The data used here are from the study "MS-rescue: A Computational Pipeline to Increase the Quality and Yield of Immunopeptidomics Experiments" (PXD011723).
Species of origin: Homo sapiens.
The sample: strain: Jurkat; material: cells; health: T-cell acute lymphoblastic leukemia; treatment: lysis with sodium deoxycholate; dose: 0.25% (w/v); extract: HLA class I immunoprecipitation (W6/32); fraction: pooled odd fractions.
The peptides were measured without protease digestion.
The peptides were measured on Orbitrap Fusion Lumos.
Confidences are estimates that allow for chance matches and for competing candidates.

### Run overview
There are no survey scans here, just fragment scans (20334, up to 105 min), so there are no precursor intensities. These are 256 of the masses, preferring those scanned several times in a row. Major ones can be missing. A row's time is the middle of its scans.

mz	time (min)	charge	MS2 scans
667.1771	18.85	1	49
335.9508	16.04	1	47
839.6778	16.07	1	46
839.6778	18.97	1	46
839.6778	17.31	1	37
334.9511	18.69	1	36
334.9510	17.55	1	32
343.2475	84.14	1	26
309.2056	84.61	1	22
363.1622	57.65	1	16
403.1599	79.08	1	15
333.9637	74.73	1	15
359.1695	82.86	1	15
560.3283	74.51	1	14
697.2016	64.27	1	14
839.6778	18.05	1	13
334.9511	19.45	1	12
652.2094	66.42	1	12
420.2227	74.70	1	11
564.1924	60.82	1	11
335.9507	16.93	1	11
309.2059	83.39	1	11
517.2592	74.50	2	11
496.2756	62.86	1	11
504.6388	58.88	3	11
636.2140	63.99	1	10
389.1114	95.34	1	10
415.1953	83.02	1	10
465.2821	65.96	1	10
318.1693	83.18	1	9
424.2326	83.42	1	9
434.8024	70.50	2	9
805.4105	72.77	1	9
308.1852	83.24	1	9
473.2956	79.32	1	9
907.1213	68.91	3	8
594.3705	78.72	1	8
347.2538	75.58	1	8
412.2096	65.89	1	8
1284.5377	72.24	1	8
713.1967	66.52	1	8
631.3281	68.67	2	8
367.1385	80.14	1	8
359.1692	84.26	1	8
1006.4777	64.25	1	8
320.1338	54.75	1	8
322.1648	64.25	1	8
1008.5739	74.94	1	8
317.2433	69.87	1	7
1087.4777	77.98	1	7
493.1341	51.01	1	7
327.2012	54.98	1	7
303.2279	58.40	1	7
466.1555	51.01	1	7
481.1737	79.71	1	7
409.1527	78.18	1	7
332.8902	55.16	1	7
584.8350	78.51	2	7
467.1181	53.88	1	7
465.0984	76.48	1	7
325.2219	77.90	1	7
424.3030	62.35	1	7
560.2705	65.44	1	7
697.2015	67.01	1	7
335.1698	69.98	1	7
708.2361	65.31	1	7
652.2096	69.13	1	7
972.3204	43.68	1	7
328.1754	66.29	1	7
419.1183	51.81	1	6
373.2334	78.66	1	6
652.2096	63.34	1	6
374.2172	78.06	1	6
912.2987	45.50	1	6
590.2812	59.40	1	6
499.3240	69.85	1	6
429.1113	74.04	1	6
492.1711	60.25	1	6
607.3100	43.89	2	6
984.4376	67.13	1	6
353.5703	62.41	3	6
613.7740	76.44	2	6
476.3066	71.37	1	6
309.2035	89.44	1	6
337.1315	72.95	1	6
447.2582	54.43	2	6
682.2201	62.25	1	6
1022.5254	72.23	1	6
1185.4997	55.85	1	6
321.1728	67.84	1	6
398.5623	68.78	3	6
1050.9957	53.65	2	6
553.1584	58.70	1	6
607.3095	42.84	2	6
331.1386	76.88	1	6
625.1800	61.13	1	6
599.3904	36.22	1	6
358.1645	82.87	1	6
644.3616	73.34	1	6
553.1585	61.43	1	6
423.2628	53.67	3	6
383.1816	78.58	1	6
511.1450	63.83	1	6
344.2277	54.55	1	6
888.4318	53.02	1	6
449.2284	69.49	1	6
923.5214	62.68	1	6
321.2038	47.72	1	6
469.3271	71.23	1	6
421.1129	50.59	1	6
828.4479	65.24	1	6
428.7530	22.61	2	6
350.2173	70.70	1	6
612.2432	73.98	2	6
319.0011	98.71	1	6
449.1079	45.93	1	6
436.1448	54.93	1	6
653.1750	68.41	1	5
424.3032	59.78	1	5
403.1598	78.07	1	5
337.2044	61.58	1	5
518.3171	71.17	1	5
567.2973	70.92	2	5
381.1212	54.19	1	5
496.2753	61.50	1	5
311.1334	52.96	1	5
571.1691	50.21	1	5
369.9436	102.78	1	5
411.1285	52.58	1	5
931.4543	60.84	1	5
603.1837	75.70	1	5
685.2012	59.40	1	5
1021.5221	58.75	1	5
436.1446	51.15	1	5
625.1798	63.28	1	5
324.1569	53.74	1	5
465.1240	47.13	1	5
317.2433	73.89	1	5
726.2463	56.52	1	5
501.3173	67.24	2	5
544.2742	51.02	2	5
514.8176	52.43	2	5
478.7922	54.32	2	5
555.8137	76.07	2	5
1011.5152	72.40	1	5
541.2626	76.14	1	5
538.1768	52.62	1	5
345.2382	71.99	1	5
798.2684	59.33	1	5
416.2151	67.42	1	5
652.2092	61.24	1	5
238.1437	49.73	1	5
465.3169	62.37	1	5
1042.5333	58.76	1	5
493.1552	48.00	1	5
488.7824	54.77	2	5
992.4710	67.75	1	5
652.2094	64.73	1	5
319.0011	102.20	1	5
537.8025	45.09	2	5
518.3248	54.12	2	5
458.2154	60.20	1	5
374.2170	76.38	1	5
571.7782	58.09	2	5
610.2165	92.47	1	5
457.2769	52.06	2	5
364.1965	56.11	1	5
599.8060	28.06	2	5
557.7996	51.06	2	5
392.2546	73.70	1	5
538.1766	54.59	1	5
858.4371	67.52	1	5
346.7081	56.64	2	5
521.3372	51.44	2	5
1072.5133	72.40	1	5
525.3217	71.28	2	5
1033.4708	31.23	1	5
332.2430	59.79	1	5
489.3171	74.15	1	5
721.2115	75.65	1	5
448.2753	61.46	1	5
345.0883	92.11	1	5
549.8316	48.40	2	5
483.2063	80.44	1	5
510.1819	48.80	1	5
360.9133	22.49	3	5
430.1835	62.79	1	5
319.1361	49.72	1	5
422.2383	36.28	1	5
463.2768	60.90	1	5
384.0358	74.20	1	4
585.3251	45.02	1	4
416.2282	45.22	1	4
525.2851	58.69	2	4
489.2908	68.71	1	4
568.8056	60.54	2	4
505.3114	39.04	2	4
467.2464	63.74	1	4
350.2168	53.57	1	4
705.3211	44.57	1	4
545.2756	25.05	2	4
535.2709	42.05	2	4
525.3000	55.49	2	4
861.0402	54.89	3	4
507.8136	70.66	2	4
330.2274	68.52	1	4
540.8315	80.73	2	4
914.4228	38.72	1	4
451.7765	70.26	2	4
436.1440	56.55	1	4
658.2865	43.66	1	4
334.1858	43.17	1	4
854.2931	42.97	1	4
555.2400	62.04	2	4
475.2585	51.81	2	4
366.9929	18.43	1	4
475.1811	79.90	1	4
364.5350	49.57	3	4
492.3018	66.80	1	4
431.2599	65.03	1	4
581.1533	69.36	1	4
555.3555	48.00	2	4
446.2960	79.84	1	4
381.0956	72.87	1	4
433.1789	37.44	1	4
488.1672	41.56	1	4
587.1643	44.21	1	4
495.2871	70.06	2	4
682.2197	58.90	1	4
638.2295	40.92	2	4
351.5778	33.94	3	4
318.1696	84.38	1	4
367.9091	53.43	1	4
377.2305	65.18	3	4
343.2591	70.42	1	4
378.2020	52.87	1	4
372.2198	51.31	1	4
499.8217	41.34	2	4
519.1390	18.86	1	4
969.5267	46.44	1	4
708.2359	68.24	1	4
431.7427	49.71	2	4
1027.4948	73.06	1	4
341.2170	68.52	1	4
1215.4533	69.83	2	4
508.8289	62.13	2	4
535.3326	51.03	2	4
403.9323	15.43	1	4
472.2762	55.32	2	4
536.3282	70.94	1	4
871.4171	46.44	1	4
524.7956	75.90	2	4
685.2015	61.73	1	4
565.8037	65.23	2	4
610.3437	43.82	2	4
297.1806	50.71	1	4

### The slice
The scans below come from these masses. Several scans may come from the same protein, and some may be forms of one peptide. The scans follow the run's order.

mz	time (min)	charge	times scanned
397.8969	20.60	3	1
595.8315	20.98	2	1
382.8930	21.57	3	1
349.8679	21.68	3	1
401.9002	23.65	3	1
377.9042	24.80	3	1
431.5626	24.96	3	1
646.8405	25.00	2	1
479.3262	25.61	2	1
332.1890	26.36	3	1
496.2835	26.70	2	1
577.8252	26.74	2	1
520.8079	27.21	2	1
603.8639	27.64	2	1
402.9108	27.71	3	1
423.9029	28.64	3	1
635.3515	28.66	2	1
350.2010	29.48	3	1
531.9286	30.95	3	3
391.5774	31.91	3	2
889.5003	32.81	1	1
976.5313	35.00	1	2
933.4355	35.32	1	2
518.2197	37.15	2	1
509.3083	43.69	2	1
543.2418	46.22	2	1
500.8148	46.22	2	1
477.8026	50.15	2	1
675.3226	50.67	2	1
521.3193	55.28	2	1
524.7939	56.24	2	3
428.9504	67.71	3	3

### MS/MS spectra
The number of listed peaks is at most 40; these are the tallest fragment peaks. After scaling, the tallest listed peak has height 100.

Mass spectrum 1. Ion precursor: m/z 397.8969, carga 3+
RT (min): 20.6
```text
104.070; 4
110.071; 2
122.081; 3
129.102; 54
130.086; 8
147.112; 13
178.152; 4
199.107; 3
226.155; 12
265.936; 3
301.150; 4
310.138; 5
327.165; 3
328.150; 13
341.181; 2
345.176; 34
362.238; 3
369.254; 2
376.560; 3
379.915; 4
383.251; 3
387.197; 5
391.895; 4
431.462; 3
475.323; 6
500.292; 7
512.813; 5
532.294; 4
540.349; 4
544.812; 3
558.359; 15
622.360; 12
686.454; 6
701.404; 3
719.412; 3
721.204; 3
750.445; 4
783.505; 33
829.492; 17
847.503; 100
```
First choice: KTDPKM(+15.99)LSKK 0.99
What each peak is:
847.50	y7
129.10	y1-H2O
345.18	b3
783.51	y7-CH4SO
829.49	y7-H2O
558.36	y5-CH4SO
328.15	b3-NH3
147.11	y1
622.36	y5
226.16	internal PK
130.09	y1-NH3
500.29	y9-CH4SO++
686.45	y6-CH4SO
475.32	y4
750.45	y6
391.90	parent-H2O+++
532.29	y9++
362.24	y3
327.17	b3-H2O
376.56	parent-CH4SO+++
701.40	internal PKM(+15.99)LSK
341.18	internal DPK

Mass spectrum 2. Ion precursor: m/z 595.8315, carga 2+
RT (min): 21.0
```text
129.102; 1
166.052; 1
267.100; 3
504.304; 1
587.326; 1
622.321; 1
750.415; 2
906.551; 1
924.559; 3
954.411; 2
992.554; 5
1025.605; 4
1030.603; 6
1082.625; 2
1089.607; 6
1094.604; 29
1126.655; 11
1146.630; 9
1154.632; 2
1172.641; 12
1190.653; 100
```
First choice: TPNKKNKITM(+15.99) 0.90
What each peak is:
1190.65	parent
1089.61	y9
992.55	y8
1025.61	b9
924.56	b8
267.10	y2
750.42	y6
906.55	b8-H2O
166.05	y1
622.32	y5
504.30	b9-H2O++

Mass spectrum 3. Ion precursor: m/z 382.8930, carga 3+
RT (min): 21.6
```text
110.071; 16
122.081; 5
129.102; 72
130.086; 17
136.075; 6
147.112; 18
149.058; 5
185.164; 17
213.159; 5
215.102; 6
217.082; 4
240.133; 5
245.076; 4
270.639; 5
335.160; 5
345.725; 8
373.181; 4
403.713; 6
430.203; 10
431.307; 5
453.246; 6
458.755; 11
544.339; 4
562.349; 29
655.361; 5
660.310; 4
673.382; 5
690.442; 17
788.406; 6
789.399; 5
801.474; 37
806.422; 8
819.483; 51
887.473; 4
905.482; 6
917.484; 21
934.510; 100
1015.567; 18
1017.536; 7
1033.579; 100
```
First choice: IVDEKMRKK 0.99
What each peak is:
1033.58	y8
934.51	y7
129.10	y1-H2O
819.48	y6
801.47	y6-H2O
562.35	y4
917.48	y7-NH3
147.11	y1
1015.57	y8-H2O
690.44	y5
130.09	y1-NH3
185.16	a2
458.76	y7-H2O++
345.73	y5++
215.10	internal VD
213.16	b2
431.31	y3
245.08	internal DE
544.34	y4-H2O
217.08	internal DE-CO

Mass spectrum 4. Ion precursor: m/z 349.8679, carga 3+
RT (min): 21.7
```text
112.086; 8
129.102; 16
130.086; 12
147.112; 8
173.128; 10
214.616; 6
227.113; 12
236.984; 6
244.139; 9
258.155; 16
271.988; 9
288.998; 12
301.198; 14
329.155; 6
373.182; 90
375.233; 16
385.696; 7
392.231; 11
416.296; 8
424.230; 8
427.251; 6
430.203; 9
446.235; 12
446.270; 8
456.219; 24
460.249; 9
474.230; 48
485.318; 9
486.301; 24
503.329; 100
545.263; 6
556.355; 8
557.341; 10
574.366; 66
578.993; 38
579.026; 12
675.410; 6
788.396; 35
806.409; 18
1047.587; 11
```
First choice: RTDTASRLK 0.99
What each peak is:
503.33	y4
373.18	b3
574.37	y5
474.23	b4
788.40	b7
456.22	b4-H2O
486.30	y4-NH3
129.10	y1-H2O
258.16	b2
130.09	y1-NH3
446.24	a4
1047.59	parent
557.34	y5-NH3
485.32	y4-H2O
244.14	internal SR
147.11	y1
556.36	y5-H2O
112.09	immonium R-NH3
416.30	y3
385.70	b7-H2O++
545.26	b5
675.41	y6

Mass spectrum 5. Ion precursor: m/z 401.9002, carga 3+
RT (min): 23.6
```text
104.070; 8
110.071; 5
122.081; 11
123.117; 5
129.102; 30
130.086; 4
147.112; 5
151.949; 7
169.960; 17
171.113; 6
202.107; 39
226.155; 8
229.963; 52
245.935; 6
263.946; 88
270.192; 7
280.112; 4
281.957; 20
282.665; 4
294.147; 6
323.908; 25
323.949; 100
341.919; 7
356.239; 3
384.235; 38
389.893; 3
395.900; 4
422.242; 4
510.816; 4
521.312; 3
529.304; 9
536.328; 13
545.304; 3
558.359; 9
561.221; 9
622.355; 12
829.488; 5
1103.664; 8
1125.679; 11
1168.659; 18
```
First choice: RINPTTVKM(+15.99)K 0.99
What each peak is:
384.24	b3
129.10	y1-H2O
622.36	y5
558.36	y5-CH4SO
270.19	b2
294.15	y2
147.11	y1
282.67	b5-H2O++
130.09	y1-NH3
422.24	y3
395.90	parent-H2O+++
521.31	y4
356.24	a3

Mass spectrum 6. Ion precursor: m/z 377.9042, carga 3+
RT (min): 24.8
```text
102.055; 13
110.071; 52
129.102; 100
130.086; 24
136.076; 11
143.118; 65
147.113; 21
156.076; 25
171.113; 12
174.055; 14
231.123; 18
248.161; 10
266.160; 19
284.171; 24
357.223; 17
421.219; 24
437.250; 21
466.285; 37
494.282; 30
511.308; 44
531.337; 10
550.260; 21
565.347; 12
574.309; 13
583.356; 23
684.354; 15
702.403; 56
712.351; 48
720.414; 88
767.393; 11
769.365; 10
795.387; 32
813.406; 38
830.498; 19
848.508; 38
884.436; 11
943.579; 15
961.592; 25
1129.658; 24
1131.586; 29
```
First choice: AVIKHSLVHK 0.99
What each peak is:
129.10	y1-H2O
720.41	y6
143.12	a2
702.40	y6-H2O
110.07	immonium H
848.51	y7
961.59	y8
284.17	y2
130.09	y1-NH3
583.36	y5
147.11	y1
437.25	internal HSLV
266.16	y2-H2O
830.50	y7-H2O
943.58	y8-H2O
565.35	y5-H2O
171.11	b2
531.34	b5-H2O

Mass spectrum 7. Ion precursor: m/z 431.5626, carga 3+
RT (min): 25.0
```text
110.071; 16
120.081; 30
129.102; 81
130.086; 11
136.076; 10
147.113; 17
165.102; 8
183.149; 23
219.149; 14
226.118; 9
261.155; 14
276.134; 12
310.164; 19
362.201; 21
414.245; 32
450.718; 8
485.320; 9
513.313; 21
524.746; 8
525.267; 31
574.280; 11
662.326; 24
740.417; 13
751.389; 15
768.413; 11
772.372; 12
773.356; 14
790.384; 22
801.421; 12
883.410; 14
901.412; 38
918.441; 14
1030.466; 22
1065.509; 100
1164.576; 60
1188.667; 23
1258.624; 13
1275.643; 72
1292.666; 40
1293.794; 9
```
First choice: KVFQQHYTNK 0.99
What each peak is:
1065.51	y8
129.10	y1-H2O
1164.58	y9
1292.67	parent
901.41	y7-NH3
525.27	y4
120.08	immonium F
662.33	y5
790.38	y6
362.20	y3
147.11	y1
110.07	immonium H
751.39	b6-NH3
773.36	y6-NH3
918.44	y7
261.16	y2
740.42	a6
276.13	internal FQ
772.37	y6-H2O
130.09	y1-NH3
574.28	y9-NH3++
768.41	b6
136.08	immonium Y
524.75	y8-NH3++
450.72	y7-H2O++

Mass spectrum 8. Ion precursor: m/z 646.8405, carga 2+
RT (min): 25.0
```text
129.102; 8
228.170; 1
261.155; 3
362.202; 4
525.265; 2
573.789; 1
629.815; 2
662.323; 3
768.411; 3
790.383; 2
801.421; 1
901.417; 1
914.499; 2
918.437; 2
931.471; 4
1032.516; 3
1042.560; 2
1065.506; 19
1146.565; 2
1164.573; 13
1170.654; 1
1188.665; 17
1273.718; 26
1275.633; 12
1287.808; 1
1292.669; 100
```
The same neutral mass as scan 7, in a different charge state and at about the same time. The peaks in common include scan 7's y2, y3, y4, y5, y6, y7, y8 and y9.
First choice: KVFQQHYTNK 0.99
What each peak is:
1292.67	parent
1065.51	y8
1164.57	y9
129.10	y1-H2O
931.47	b7
362.20	y3
1032.52	b8
662.32	y5
261.16	y2
768.41	b6
525.27	y4
918.44	y7
790.38	y6
1146.57	b9
573.79	b9++
228.17	b2
901.42	y7-NH3

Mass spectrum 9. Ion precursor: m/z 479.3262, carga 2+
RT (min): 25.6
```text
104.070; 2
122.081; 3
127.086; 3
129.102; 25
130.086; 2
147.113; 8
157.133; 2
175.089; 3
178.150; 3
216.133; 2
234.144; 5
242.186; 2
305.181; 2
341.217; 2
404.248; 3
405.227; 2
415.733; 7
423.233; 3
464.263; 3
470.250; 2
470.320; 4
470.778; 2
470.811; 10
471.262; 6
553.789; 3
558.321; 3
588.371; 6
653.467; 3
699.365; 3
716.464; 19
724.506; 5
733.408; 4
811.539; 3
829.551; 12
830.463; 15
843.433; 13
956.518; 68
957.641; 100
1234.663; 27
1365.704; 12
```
First choice: KLKAIVASK 0.99
What each peak is:
957.64	parent
129.10	y1-H2O
716.46	y7
829.55	y8
470.81	parent-NH3++
147.11	y1
588.37	y6
724.51	b7
234.14	y2
470.32	parent-H2O++
811.54	b8
404.25	y4
653.47	b6
242.19	b2
130.09	y1-NH3
305.18	y3
216.13	y2-H2O

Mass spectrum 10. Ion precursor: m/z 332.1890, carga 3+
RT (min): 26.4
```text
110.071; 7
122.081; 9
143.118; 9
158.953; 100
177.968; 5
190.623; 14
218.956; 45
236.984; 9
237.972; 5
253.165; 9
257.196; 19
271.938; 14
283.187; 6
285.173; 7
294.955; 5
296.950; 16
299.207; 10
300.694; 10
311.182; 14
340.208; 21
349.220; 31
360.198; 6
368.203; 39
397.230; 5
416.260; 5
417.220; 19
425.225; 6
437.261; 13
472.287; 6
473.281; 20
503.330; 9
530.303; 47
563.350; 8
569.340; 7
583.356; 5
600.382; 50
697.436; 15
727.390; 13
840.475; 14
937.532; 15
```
First choice: GPRGPGGQRL 0.99
What each peak is:
530.30	y5
368.20	b4
340.21	a4
473.28	y4
937.53	y9
840.48	y8
311.18	b3
283.19	a3
416.26	y3

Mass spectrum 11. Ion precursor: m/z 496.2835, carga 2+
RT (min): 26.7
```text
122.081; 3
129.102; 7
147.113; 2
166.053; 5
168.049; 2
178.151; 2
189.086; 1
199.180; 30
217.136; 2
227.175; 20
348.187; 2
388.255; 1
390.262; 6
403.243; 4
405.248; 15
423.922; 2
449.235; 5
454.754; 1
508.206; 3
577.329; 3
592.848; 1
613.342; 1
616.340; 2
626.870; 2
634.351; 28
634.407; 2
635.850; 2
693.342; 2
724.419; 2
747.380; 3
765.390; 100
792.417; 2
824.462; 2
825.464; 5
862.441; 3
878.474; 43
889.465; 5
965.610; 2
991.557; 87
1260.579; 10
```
First choice: ILMGKTGSGK 0.99
What each peak is:
765.39	y8
991.56	parent
878.47	y9
199.18	a2
634.35	y7
227.18	b2
129.10	y1-H2O
449.24	y5
747.38	y8-H2O
577.33	y6
147.11	y1
616.34	y7-H2O
348.19	y4

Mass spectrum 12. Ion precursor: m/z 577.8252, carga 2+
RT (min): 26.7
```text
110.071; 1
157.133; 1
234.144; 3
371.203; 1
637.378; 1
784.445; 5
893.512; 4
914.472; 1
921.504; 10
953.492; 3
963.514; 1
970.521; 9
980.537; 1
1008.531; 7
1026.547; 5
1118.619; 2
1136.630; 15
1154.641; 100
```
First choice: ALPRQAFHSK 0.99
What each peak is:
1154.64	parent
921.50	b8
970.52	y8
1008.53	b9
784.45	b7
893.51	a8
234.14	y2
953.49	y8-NH3
157.13	a2
980.54	a9
371.20	y3
110.07	immonium H
637.38	b6

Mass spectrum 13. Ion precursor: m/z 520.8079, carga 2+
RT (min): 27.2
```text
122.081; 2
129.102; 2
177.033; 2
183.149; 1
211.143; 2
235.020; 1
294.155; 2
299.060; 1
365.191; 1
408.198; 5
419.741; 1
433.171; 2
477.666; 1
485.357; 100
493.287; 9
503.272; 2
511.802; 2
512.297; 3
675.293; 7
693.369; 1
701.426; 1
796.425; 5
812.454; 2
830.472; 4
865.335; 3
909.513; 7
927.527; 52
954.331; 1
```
First choice: LPENKKQAL 0.99
What each peak is:
927.53	y8
909.51	b8
830.47	y7
512.30	parent-NH3++
812.45	y7-H2O
511.80	parent-H2O++
211.14	b2
183.15	a2
701.43	y6
419.74	b7++

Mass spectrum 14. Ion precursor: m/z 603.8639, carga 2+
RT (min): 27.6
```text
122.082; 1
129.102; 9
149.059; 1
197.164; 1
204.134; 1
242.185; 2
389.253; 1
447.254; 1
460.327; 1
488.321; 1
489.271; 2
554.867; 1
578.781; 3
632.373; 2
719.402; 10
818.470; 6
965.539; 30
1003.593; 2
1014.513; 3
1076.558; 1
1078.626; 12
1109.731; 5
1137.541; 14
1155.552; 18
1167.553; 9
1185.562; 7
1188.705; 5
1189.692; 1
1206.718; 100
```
First choice: KIFVSGKSGVGK 0.99
What each peak is:
1206.72	parent
965.54	y10
1078.63	y11
719.40	y8
129.10	y1-H2O
818.47	y9
632.37	b6
1003.59	b10
242.19	b2
204.13	y2
460.33	a4
488.32	b4
447.25	y5
389.25	b3

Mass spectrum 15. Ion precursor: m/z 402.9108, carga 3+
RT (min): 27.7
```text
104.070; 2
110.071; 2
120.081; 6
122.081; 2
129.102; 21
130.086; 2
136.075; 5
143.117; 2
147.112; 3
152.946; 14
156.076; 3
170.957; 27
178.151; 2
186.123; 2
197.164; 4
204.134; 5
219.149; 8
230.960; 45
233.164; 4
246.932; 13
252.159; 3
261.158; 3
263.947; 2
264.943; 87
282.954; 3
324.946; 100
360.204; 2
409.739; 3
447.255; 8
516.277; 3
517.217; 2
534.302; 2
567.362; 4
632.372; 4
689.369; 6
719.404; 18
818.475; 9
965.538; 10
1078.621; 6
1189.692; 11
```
The same neutral mass as scan 14, in a different charge state and at about the same time. Recurring here: that scan's b6, y2, y5, y8, y9, y10 and y11.
First choice: KIFVSGKSGVGK 0.99
What each peak is:
129.10	y1-H2O
719.40	y8
965.54	y10
818.48	y9
447.26	y5
120.08	immonium F
1078.62	y11
204.13	y2
632.37	b6
409.74	y9++
147.11	y1
130.09	y1-NH3
360.20	y8++
186.12	b3-H2O++

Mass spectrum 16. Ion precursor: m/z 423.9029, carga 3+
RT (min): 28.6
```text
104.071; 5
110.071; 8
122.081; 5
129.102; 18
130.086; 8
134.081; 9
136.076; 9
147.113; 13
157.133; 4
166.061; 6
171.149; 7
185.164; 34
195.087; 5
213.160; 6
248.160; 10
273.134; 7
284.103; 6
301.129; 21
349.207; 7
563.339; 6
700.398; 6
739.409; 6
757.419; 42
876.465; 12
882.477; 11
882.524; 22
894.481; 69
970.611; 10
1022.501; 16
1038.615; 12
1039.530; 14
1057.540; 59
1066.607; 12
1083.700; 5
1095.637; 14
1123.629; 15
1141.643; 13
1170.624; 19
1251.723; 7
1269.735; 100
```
First choice: VIYHGHTLTTK 0.99
What each peak is:
894.48	y8
1057.54	y9
757.42	y7
185.16	a2
301.13	internal YH
1170.62	y10
129.10	y1-H2O
1039.53	y9-H2O
147.11	y1
876.47	y8-H2O
248.16	y2
136.08	immonium Y
110.07	immonium H
130.09	y1-NH3
349.21	y3
273.13	internal YH-CO
700.40	y6
213.16	b2
563.34	y5
739.41	y7-H2O
195.09	internal HG

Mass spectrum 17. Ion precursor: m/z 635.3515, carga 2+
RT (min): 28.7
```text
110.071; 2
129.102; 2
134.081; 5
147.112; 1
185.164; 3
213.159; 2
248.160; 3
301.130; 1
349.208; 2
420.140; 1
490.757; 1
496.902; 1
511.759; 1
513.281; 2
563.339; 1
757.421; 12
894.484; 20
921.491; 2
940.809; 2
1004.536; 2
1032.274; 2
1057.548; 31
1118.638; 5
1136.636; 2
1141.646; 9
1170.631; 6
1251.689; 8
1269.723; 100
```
Same neutral mass as scan 16, in a different charge state and at about the same time. Shared peaks include that scan's y1, y2, y3, y5, y7, y8, y9 and y10.
First choice: VIYHGHTLTTK 0.99
What each peak is:
1057.55	y9
894.48	y8
757.42	y7
1170.63	y10
185.16	a2
248.16	y2
213.16	b2
129.10	y1-H2O
349.21	y3
921.49	b8
513.28	b4
1004.54	b9-H2O
110.07	immonium H
563.34	y5
147.11	y1

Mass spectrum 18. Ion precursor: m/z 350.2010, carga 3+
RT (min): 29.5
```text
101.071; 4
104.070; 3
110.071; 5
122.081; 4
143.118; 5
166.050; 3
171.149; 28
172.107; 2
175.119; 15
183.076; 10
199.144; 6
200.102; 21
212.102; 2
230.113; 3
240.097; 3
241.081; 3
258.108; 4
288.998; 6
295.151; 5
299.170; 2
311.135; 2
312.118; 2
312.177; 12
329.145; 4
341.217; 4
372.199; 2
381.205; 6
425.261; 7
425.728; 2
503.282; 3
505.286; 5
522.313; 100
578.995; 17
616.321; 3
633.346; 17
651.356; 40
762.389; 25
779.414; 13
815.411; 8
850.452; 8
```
First choice: VVAQEPLHR 0.99
What each peak is:
522.31	y4
651.36	y5
171.15	a2
762.39	y6-NH3
200.10	internal AQ
633.35	y5-H2O
175.12	y1
779.41	y6
312.18	y2
850.45	y7
425.26	y3
381.21	y6-H2O++
199.14	b2
295.15	y2-NH3
505.29	y4-NH3
110.07	immonium H
329.15	internal AQE
101.07	immonium Q
258.11	internal QE
240.10	internal QE-H2O
230.11	internal QE-CO
425.73	y7++
311.14	internal AQE-H2O
299.17	internal VAQ
172.11	internal AQ-CO

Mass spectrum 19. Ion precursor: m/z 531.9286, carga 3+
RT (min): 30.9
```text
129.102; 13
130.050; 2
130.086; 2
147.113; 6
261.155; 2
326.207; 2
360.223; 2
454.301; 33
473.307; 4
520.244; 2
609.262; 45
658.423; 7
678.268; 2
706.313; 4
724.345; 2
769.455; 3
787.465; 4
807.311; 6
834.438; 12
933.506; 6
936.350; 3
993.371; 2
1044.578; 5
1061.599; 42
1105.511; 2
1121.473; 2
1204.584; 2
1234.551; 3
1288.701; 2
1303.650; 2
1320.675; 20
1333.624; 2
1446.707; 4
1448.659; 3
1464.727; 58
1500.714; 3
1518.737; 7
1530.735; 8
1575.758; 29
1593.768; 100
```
First choice: unidentified

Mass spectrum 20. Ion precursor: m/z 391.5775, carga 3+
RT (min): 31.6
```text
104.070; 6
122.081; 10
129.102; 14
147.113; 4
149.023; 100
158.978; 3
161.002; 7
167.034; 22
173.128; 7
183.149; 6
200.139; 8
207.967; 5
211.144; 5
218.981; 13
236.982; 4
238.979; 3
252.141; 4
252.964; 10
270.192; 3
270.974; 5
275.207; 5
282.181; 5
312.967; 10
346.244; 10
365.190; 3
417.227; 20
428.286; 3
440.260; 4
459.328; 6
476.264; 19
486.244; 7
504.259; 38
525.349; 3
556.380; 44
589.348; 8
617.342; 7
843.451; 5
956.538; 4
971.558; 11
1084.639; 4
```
First choice: RLM(+15.99)SLPIAKK 0.99
What each peak is:
556.38	y5
504.26	b4
417.23	b3
476.26	a4
129.10	y1-H2O
346.24	y3
589.35	a5
486.24	b4-H2O
617.34	b5
459.33	y4
275.21	y2
282.18	internal PIA
440.26	b4-CH4SO
147.11	y1
270.19	b2

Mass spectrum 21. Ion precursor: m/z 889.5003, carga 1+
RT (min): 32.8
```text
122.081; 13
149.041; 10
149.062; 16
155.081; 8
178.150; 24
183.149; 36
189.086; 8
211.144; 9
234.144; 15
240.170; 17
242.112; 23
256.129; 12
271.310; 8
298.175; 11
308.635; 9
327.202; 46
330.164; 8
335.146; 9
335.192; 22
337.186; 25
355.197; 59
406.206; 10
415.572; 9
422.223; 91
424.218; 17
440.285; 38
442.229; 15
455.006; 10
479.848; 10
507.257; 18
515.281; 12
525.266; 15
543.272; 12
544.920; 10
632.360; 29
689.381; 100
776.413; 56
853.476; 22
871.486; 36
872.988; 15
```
First choice: ISGPISTSK 0.99
What each peak is:
689.38	y7
422.22	y4
355.20	b4
776.41	y8
327.20	a4
183.15	internal PI-CO
871.49	parent-H2O
632.36	y6
337.19	b4-H2O
242.11	internal SGP
335.19	y3
234.14	y2
298.18	internal PIS
211.14	internal PI
155.08	internal GP
189.09	internal ST

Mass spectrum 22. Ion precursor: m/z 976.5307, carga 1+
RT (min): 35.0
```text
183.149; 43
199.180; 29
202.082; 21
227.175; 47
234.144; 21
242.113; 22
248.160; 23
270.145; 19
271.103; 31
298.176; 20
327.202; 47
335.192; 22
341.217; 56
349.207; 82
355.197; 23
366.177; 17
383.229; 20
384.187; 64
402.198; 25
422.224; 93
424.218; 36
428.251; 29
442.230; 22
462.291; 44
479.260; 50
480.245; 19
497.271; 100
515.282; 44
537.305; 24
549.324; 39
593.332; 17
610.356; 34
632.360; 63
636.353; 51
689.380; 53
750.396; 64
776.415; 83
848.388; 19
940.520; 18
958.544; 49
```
Compared with scan 21, this peptide measures about 87.03 Da heavier. The peaks in common include scan 21's y2, y3, y4, y6, y7 and y8. Moved by the same mass: that scan's b4 to 442.23 (b5 here).
First choice: SISGPISTSK 0.99
What each peak is:
422.22	y4
776.42	y8
632.36	y6
689.38	y7
424.22	b5-H2O
537.31	b6-H2O
355.20	internal ISGP
442.23	b5
242.11	internal SGP
335.19	y3
234.14	y2
298.18	internal PIS
Probable co-eluting peptide: IINSSITTK, 1+, precursor 976.57. Ions: b2 227.18, y2 248.16, b3 341.22, y3 349.21, b4 428.25, y4 462.29, b5 515.28, y5 549.32, y6 636.35, y7 750.40

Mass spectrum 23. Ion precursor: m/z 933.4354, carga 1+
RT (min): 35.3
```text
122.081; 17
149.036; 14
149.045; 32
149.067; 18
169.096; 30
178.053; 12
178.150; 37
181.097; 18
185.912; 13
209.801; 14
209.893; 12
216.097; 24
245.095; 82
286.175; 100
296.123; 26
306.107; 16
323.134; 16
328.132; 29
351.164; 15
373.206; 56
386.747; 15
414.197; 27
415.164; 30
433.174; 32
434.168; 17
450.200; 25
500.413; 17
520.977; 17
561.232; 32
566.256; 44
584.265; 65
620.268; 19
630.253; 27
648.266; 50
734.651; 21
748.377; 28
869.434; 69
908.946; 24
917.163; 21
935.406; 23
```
First choice: M(+15.99)PTSQSPAV 0.99
What each peak is:
286.18	y3
245.10	b2
869.43	parent-CH4SO
584.27	b6-CH4SO
373.21	y4
648.27	b6
433.17	b4
561.23	b5
415.16	b4-H2O
630.25	b6-H2O
414.20	internal PTSQ
620.27	a6
181.10	b2-CH4SO

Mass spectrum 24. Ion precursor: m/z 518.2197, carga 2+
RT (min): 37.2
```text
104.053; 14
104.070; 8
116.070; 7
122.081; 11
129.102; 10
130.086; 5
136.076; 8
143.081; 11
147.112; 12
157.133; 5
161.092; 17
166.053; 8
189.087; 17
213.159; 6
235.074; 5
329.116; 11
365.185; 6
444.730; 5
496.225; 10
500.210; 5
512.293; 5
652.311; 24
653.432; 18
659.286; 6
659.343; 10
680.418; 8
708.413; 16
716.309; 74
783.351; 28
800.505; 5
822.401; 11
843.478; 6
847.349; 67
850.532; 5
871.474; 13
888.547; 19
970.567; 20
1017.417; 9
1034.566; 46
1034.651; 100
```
First choice: STMGYMM(+15.99)AK 0.95
What each peak is:
716.31	y6
847.35	y7
783.35	y7-CH4SO
652.31	y6-CH4SO
189.09	b2
161.09	a2
104.05	immonium M
147.11	y1
129.10	y1-H2O
496.23	y4
136.08	immonium Y
659.29	y5
365.19	y3
130.09	y1-NH3

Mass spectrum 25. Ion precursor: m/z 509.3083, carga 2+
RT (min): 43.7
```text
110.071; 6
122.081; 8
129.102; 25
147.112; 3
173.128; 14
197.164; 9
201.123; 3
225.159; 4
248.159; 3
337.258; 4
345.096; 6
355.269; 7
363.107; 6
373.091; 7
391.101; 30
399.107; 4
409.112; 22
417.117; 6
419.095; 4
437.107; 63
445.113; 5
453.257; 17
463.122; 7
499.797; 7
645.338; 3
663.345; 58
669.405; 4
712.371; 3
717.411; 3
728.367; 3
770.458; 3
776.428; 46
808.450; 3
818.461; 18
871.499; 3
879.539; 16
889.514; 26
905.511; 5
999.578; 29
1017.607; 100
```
First choice: KLLPNGFTK 0.99
What each peak is:
1017.61	parent
663.35	y6
776.43	y7
889.51	y8
129.10	y1-H2O
355.27	b3
225.16	b2-NH3
337.26	b3-H2O
645.34	y6-H2O
147.11	y1
770.46	b7
248.16	y2
871.50	b8

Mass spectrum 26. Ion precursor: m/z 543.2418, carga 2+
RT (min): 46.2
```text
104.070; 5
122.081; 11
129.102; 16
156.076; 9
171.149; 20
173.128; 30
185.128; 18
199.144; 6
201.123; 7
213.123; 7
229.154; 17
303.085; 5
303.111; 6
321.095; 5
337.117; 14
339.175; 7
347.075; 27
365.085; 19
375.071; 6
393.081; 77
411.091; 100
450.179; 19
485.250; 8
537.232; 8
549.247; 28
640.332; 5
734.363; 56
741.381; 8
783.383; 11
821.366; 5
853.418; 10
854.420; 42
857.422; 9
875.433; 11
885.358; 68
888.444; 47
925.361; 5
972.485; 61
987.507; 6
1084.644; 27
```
First choice: none found

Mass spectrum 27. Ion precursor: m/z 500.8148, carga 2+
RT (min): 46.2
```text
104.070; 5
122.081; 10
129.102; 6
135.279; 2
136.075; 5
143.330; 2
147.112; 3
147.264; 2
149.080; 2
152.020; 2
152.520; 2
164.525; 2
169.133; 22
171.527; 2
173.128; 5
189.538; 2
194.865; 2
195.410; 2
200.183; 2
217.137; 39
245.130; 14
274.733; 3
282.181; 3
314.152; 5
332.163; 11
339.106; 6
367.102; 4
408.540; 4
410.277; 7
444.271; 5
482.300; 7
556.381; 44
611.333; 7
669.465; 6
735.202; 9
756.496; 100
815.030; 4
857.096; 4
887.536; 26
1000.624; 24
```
Relative to scan 20, this peptide measures about 172.10 Da lighter. The peaks in common include that scan's y1 and y5. Shifted by that mass: scan 20's b3 to 245.13 (b2 here), b4 to 332.16 (b3 here).
First choice: LMSLPIAKK 0.99
What each peak is:
756.50	y7
556.38	y5
217.14	a2
887.54	y8
1000.62	parent
245.13	b2
332.16	b3
410.28	internal PIAK
129.10	y1-H2O
669.47	y6
314.15	b3-H2O
444.27	y8++
147.11	y1
282.18	internal PIA

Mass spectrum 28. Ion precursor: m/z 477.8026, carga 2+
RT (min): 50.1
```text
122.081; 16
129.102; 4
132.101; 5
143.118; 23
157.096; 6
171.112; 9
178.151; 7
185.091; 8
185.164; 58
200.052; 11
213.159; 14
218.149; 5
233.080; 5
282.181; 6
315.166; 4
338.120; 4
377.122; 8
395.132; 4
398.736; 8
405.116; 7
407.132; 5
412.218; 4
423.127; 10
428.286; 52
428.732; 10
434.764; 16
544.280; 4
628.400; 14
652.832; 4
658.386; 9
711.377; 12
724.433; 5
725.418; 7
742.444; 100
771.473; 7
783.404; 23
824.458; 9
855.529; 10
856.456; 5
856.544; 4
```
First choice: VINSIPLAK 0.99
What each peak is:
742.44	y7
185.16	a2
428.29	y4
628.40	y6
213.16	b2
855.53	y8
725.42	y7-NH3
282.18	internal PLA
218.15	y2
724.43	y7-H2O
315.17	internal INS
129.10	y1-H2O
412.22	internal NSIP

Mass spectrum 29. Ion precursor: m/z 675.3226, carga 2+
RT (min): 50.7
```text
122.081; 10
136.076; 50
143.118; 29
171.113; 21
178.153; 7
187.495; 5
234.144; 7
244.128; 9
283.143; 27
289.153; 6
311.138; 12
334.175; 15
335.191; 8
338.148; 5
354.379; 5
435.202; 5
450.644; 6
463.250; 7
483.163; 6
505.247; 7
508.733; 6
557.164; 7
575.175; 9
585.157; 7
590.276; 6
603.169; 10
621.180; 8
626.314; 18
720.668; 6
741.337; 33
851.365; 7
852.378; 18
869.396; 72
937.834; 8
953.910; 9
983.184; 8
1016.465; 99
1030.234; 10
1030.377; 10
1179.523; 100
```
First choice: AVYFQDYQTSK 0.99
What each peak is:
1179.52	y9
1016.47	y8
869.40	y7
136.08	immonium Y
741.34	y6
143.12	a2
283.14	internal YF-CO
171.11	b2
626.31	y5
852.38	y7-NH3
334.18	b3
311.14	internal YF
335.19	y3
463.25	y4
234.14	y2
508.73	y8++
435.20	y7++

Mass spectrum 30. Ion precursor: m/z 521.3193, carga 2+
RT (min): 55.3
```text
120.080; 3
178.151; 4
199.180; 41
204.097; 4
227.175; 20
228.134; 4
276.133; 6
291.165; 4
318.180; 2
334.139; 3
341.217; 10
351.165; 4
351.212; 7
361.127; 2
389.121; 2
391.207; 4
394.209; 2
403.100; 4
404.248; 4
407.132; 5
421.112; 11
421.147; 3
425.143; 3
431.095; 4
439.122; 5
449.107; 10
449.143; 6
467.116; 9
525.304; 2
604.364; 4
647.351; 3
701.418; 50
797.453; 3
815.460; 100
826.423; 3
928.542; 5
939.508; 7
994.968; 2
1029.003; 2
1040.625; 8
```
First choice: LINPSLIGSK 0.99
What each peak is:
815.46	y8
701.42	y7
199.18	a2
227.18	b2
341.22	b3
351.21	y7++
928.54	y9
291.17	y3
604.36	y6
228.13	internal IN
404.25	y4
797.45	y8-H2O
525.30	b5

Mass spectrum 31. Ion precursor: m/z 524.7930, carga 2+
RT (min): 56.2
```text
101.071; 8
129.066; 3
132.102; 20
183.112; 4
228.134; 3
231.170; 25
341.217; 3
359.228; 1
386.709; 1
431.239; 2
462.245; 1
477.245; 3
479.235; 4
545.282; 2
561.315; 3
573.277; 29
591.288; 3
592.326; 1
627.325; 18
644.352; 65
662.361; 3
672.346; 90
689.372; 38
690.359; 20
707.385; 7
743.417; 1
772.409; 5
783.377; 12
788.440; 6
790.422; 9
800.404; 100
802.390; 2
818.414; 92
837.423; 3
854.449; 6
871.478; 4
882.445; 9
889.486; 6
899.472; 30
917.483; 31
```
First choice: EPLHNVQVL 0.99
What each peak is:
800.40	b7-H2O
818.41	b7
672.35	b6-H2O
689.37	internal PLHNVQ
917.48	b8
899.47	b8-H2O
573.28	b5-H2O
231.17	y2
132.10	y1
690.36	b6
790.42	a7
101.07	immonium Q
889.49	a8
479.24	internal HNVQ
591.29	b5
228.13	internal VQ
341.22	y3-H2O
561.32	internal PLHNV
477.25	b4
662.36	a6
359.23	y3
462.25	internal PLHN

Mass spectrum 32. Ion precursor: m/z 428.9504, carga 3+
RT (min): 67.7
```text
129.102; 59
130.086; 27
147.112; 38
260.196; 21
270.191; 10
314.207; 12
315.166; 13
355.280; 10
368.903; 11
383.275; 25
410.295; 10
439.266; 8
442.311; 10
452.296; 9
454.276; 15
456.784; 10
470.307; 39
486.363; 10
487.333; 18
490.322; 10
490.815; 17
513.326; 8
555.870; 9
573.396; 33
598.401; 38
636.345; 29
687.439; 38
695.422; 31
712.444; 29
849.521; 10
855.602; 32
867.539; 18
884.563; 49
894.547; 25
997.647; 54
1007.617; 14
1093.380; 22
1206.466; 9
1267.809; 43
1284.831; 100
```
First choice: RTVLKNLSLLK 0.99
What each peak is:
1284.83	parent
129.10	y1-H2O
470.31	b4
147.11	y1
598.40	b5
687.44	y6
573.40	y5
695.42	b6-NH3
712.44	b6
130.09	y1-NH3
894.55	b8-H2O
260.20	y2
315.17	internal NLS
314.21	internal TVL
456.78	b8++
442.31	a4
452.30	b4-H2O
555.87	y10-H2O++
513.33	b9++

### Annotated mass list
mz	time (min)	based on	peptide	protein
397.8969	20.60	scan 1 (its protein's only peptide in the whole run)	KTDPKM(+15.99)LSKK	ORC3 (rests on one peptide)
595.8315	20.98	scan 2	TPNKKNKITM(+15.99)	EFTUD2
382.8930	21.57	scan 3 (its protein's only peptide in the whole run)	IVDEKMRKK	LARP1B (rests on one peptide)
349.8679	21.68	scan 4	RTDTASRLK	SYNE2
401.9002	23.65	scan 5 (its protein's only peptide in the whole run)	RINPTTVKM(+15.99)K	AKAP9 (rests on one peptide)
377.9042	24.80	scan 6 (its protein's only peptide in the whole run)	AVIKHSLVHK	PUM3 (rests on one peptide)
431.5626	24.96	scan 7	KVFQQHYTNK	BUB1
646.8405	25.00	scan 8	KVFQQHYTNK	BUB1
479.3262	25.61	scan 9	KLKAIVASK	USP19
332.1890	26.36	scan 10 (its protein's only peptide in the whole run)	GPRGPGGQRL	NKD2 (rests on one peptide)
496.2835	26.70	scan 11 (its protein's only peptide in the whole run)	ILMGKTGSGK	GIMAP6 (rests on one peptide)
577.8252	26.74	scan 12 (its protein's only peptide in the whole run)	ALPRQAFHSK	CDK6 (rests on one peptide)
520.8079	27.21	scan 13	LPENKKQAL	STIP1
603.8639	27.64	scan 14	KIFVSGKSGVGK	CPLANE2
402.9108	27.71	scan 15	KIFVSGKSGVGK	CPLANE2
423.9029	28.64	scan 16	VIYHGHTLTTK	PLCG1
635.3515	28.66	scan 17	VIYHGHTLTTK	PLCG1
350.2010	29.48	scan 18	VVAQEPLHR	EFTUD2
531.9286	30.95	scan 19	not assigned	-
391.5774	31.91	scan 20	RLM(+15.99)SLPIAKK	C6orf89
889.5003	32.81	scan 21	ISGPISTSK	SPECC1L
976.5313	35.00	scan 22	SISGPISTSK	SPECC1L
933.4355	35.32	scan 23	M(+15.99)PTSQSPAV	TAF9
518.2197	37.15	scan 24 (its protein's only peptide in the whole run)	STMGYMM(+15.99)AK	HSP90AB1 (or a close relative) (rests on one peptide)
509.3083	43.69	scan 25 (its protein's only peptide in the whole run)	KLLPNGFTK	ZNHIT6 (rests on one peptide)
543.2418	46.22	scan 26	not assigned	-
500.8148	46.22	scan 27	LMSLPIAKK	C6orf89
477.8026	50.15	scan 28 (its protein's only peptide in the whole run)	VINSIPLAK	CEP57 (rests on one peptide)
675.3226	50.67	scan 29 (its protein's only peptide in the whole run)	AVYFQDYQTSK	NFIL3 (rests on one peptide)
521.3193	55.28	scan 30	LINPSLIGSK	TAF9
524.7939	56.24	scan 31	EPLHNVQVL	BUB1
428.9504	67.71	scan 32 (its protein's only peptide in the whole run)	RTVLKNLSLLK	TP53TG5 (rests on one peptide)

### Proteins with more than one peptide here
- Scans 2 and 18: 2 peptides of 116 kDa U5 small nuclear ribonucleoprotein component (EFTUD2, Q15029). These scans cover residues 678-687 and 795-803 of its 972 residues.
- Scans 7, 8 and 31: 2 peptides of Mitotic checkpoint serine/threonine-protein kinase BUB1 (BUB1, O43683). These scans cover residues 160-168 and 1056-1065 of its 1085 residues.
- Scans 20 and 27: 2 peptides of Bombesin receptor-activated protein C6orf89 (C6orf89, Q6UWU4). These scans cover residues 105-114 of its 347 residues.
- Scans 21 and 22: 2 peptides of Cytospin-A (SPECC1L, Q69YQ0). These scans cover residues 887-896 of its 1117 residues.
- Scans 23 and 30: 2 peptides of Transcription initiation factor TFIID subunit 9 (TAF9, Q16594). These scans cover residues 191-199 and 213-222 of its 264 residues.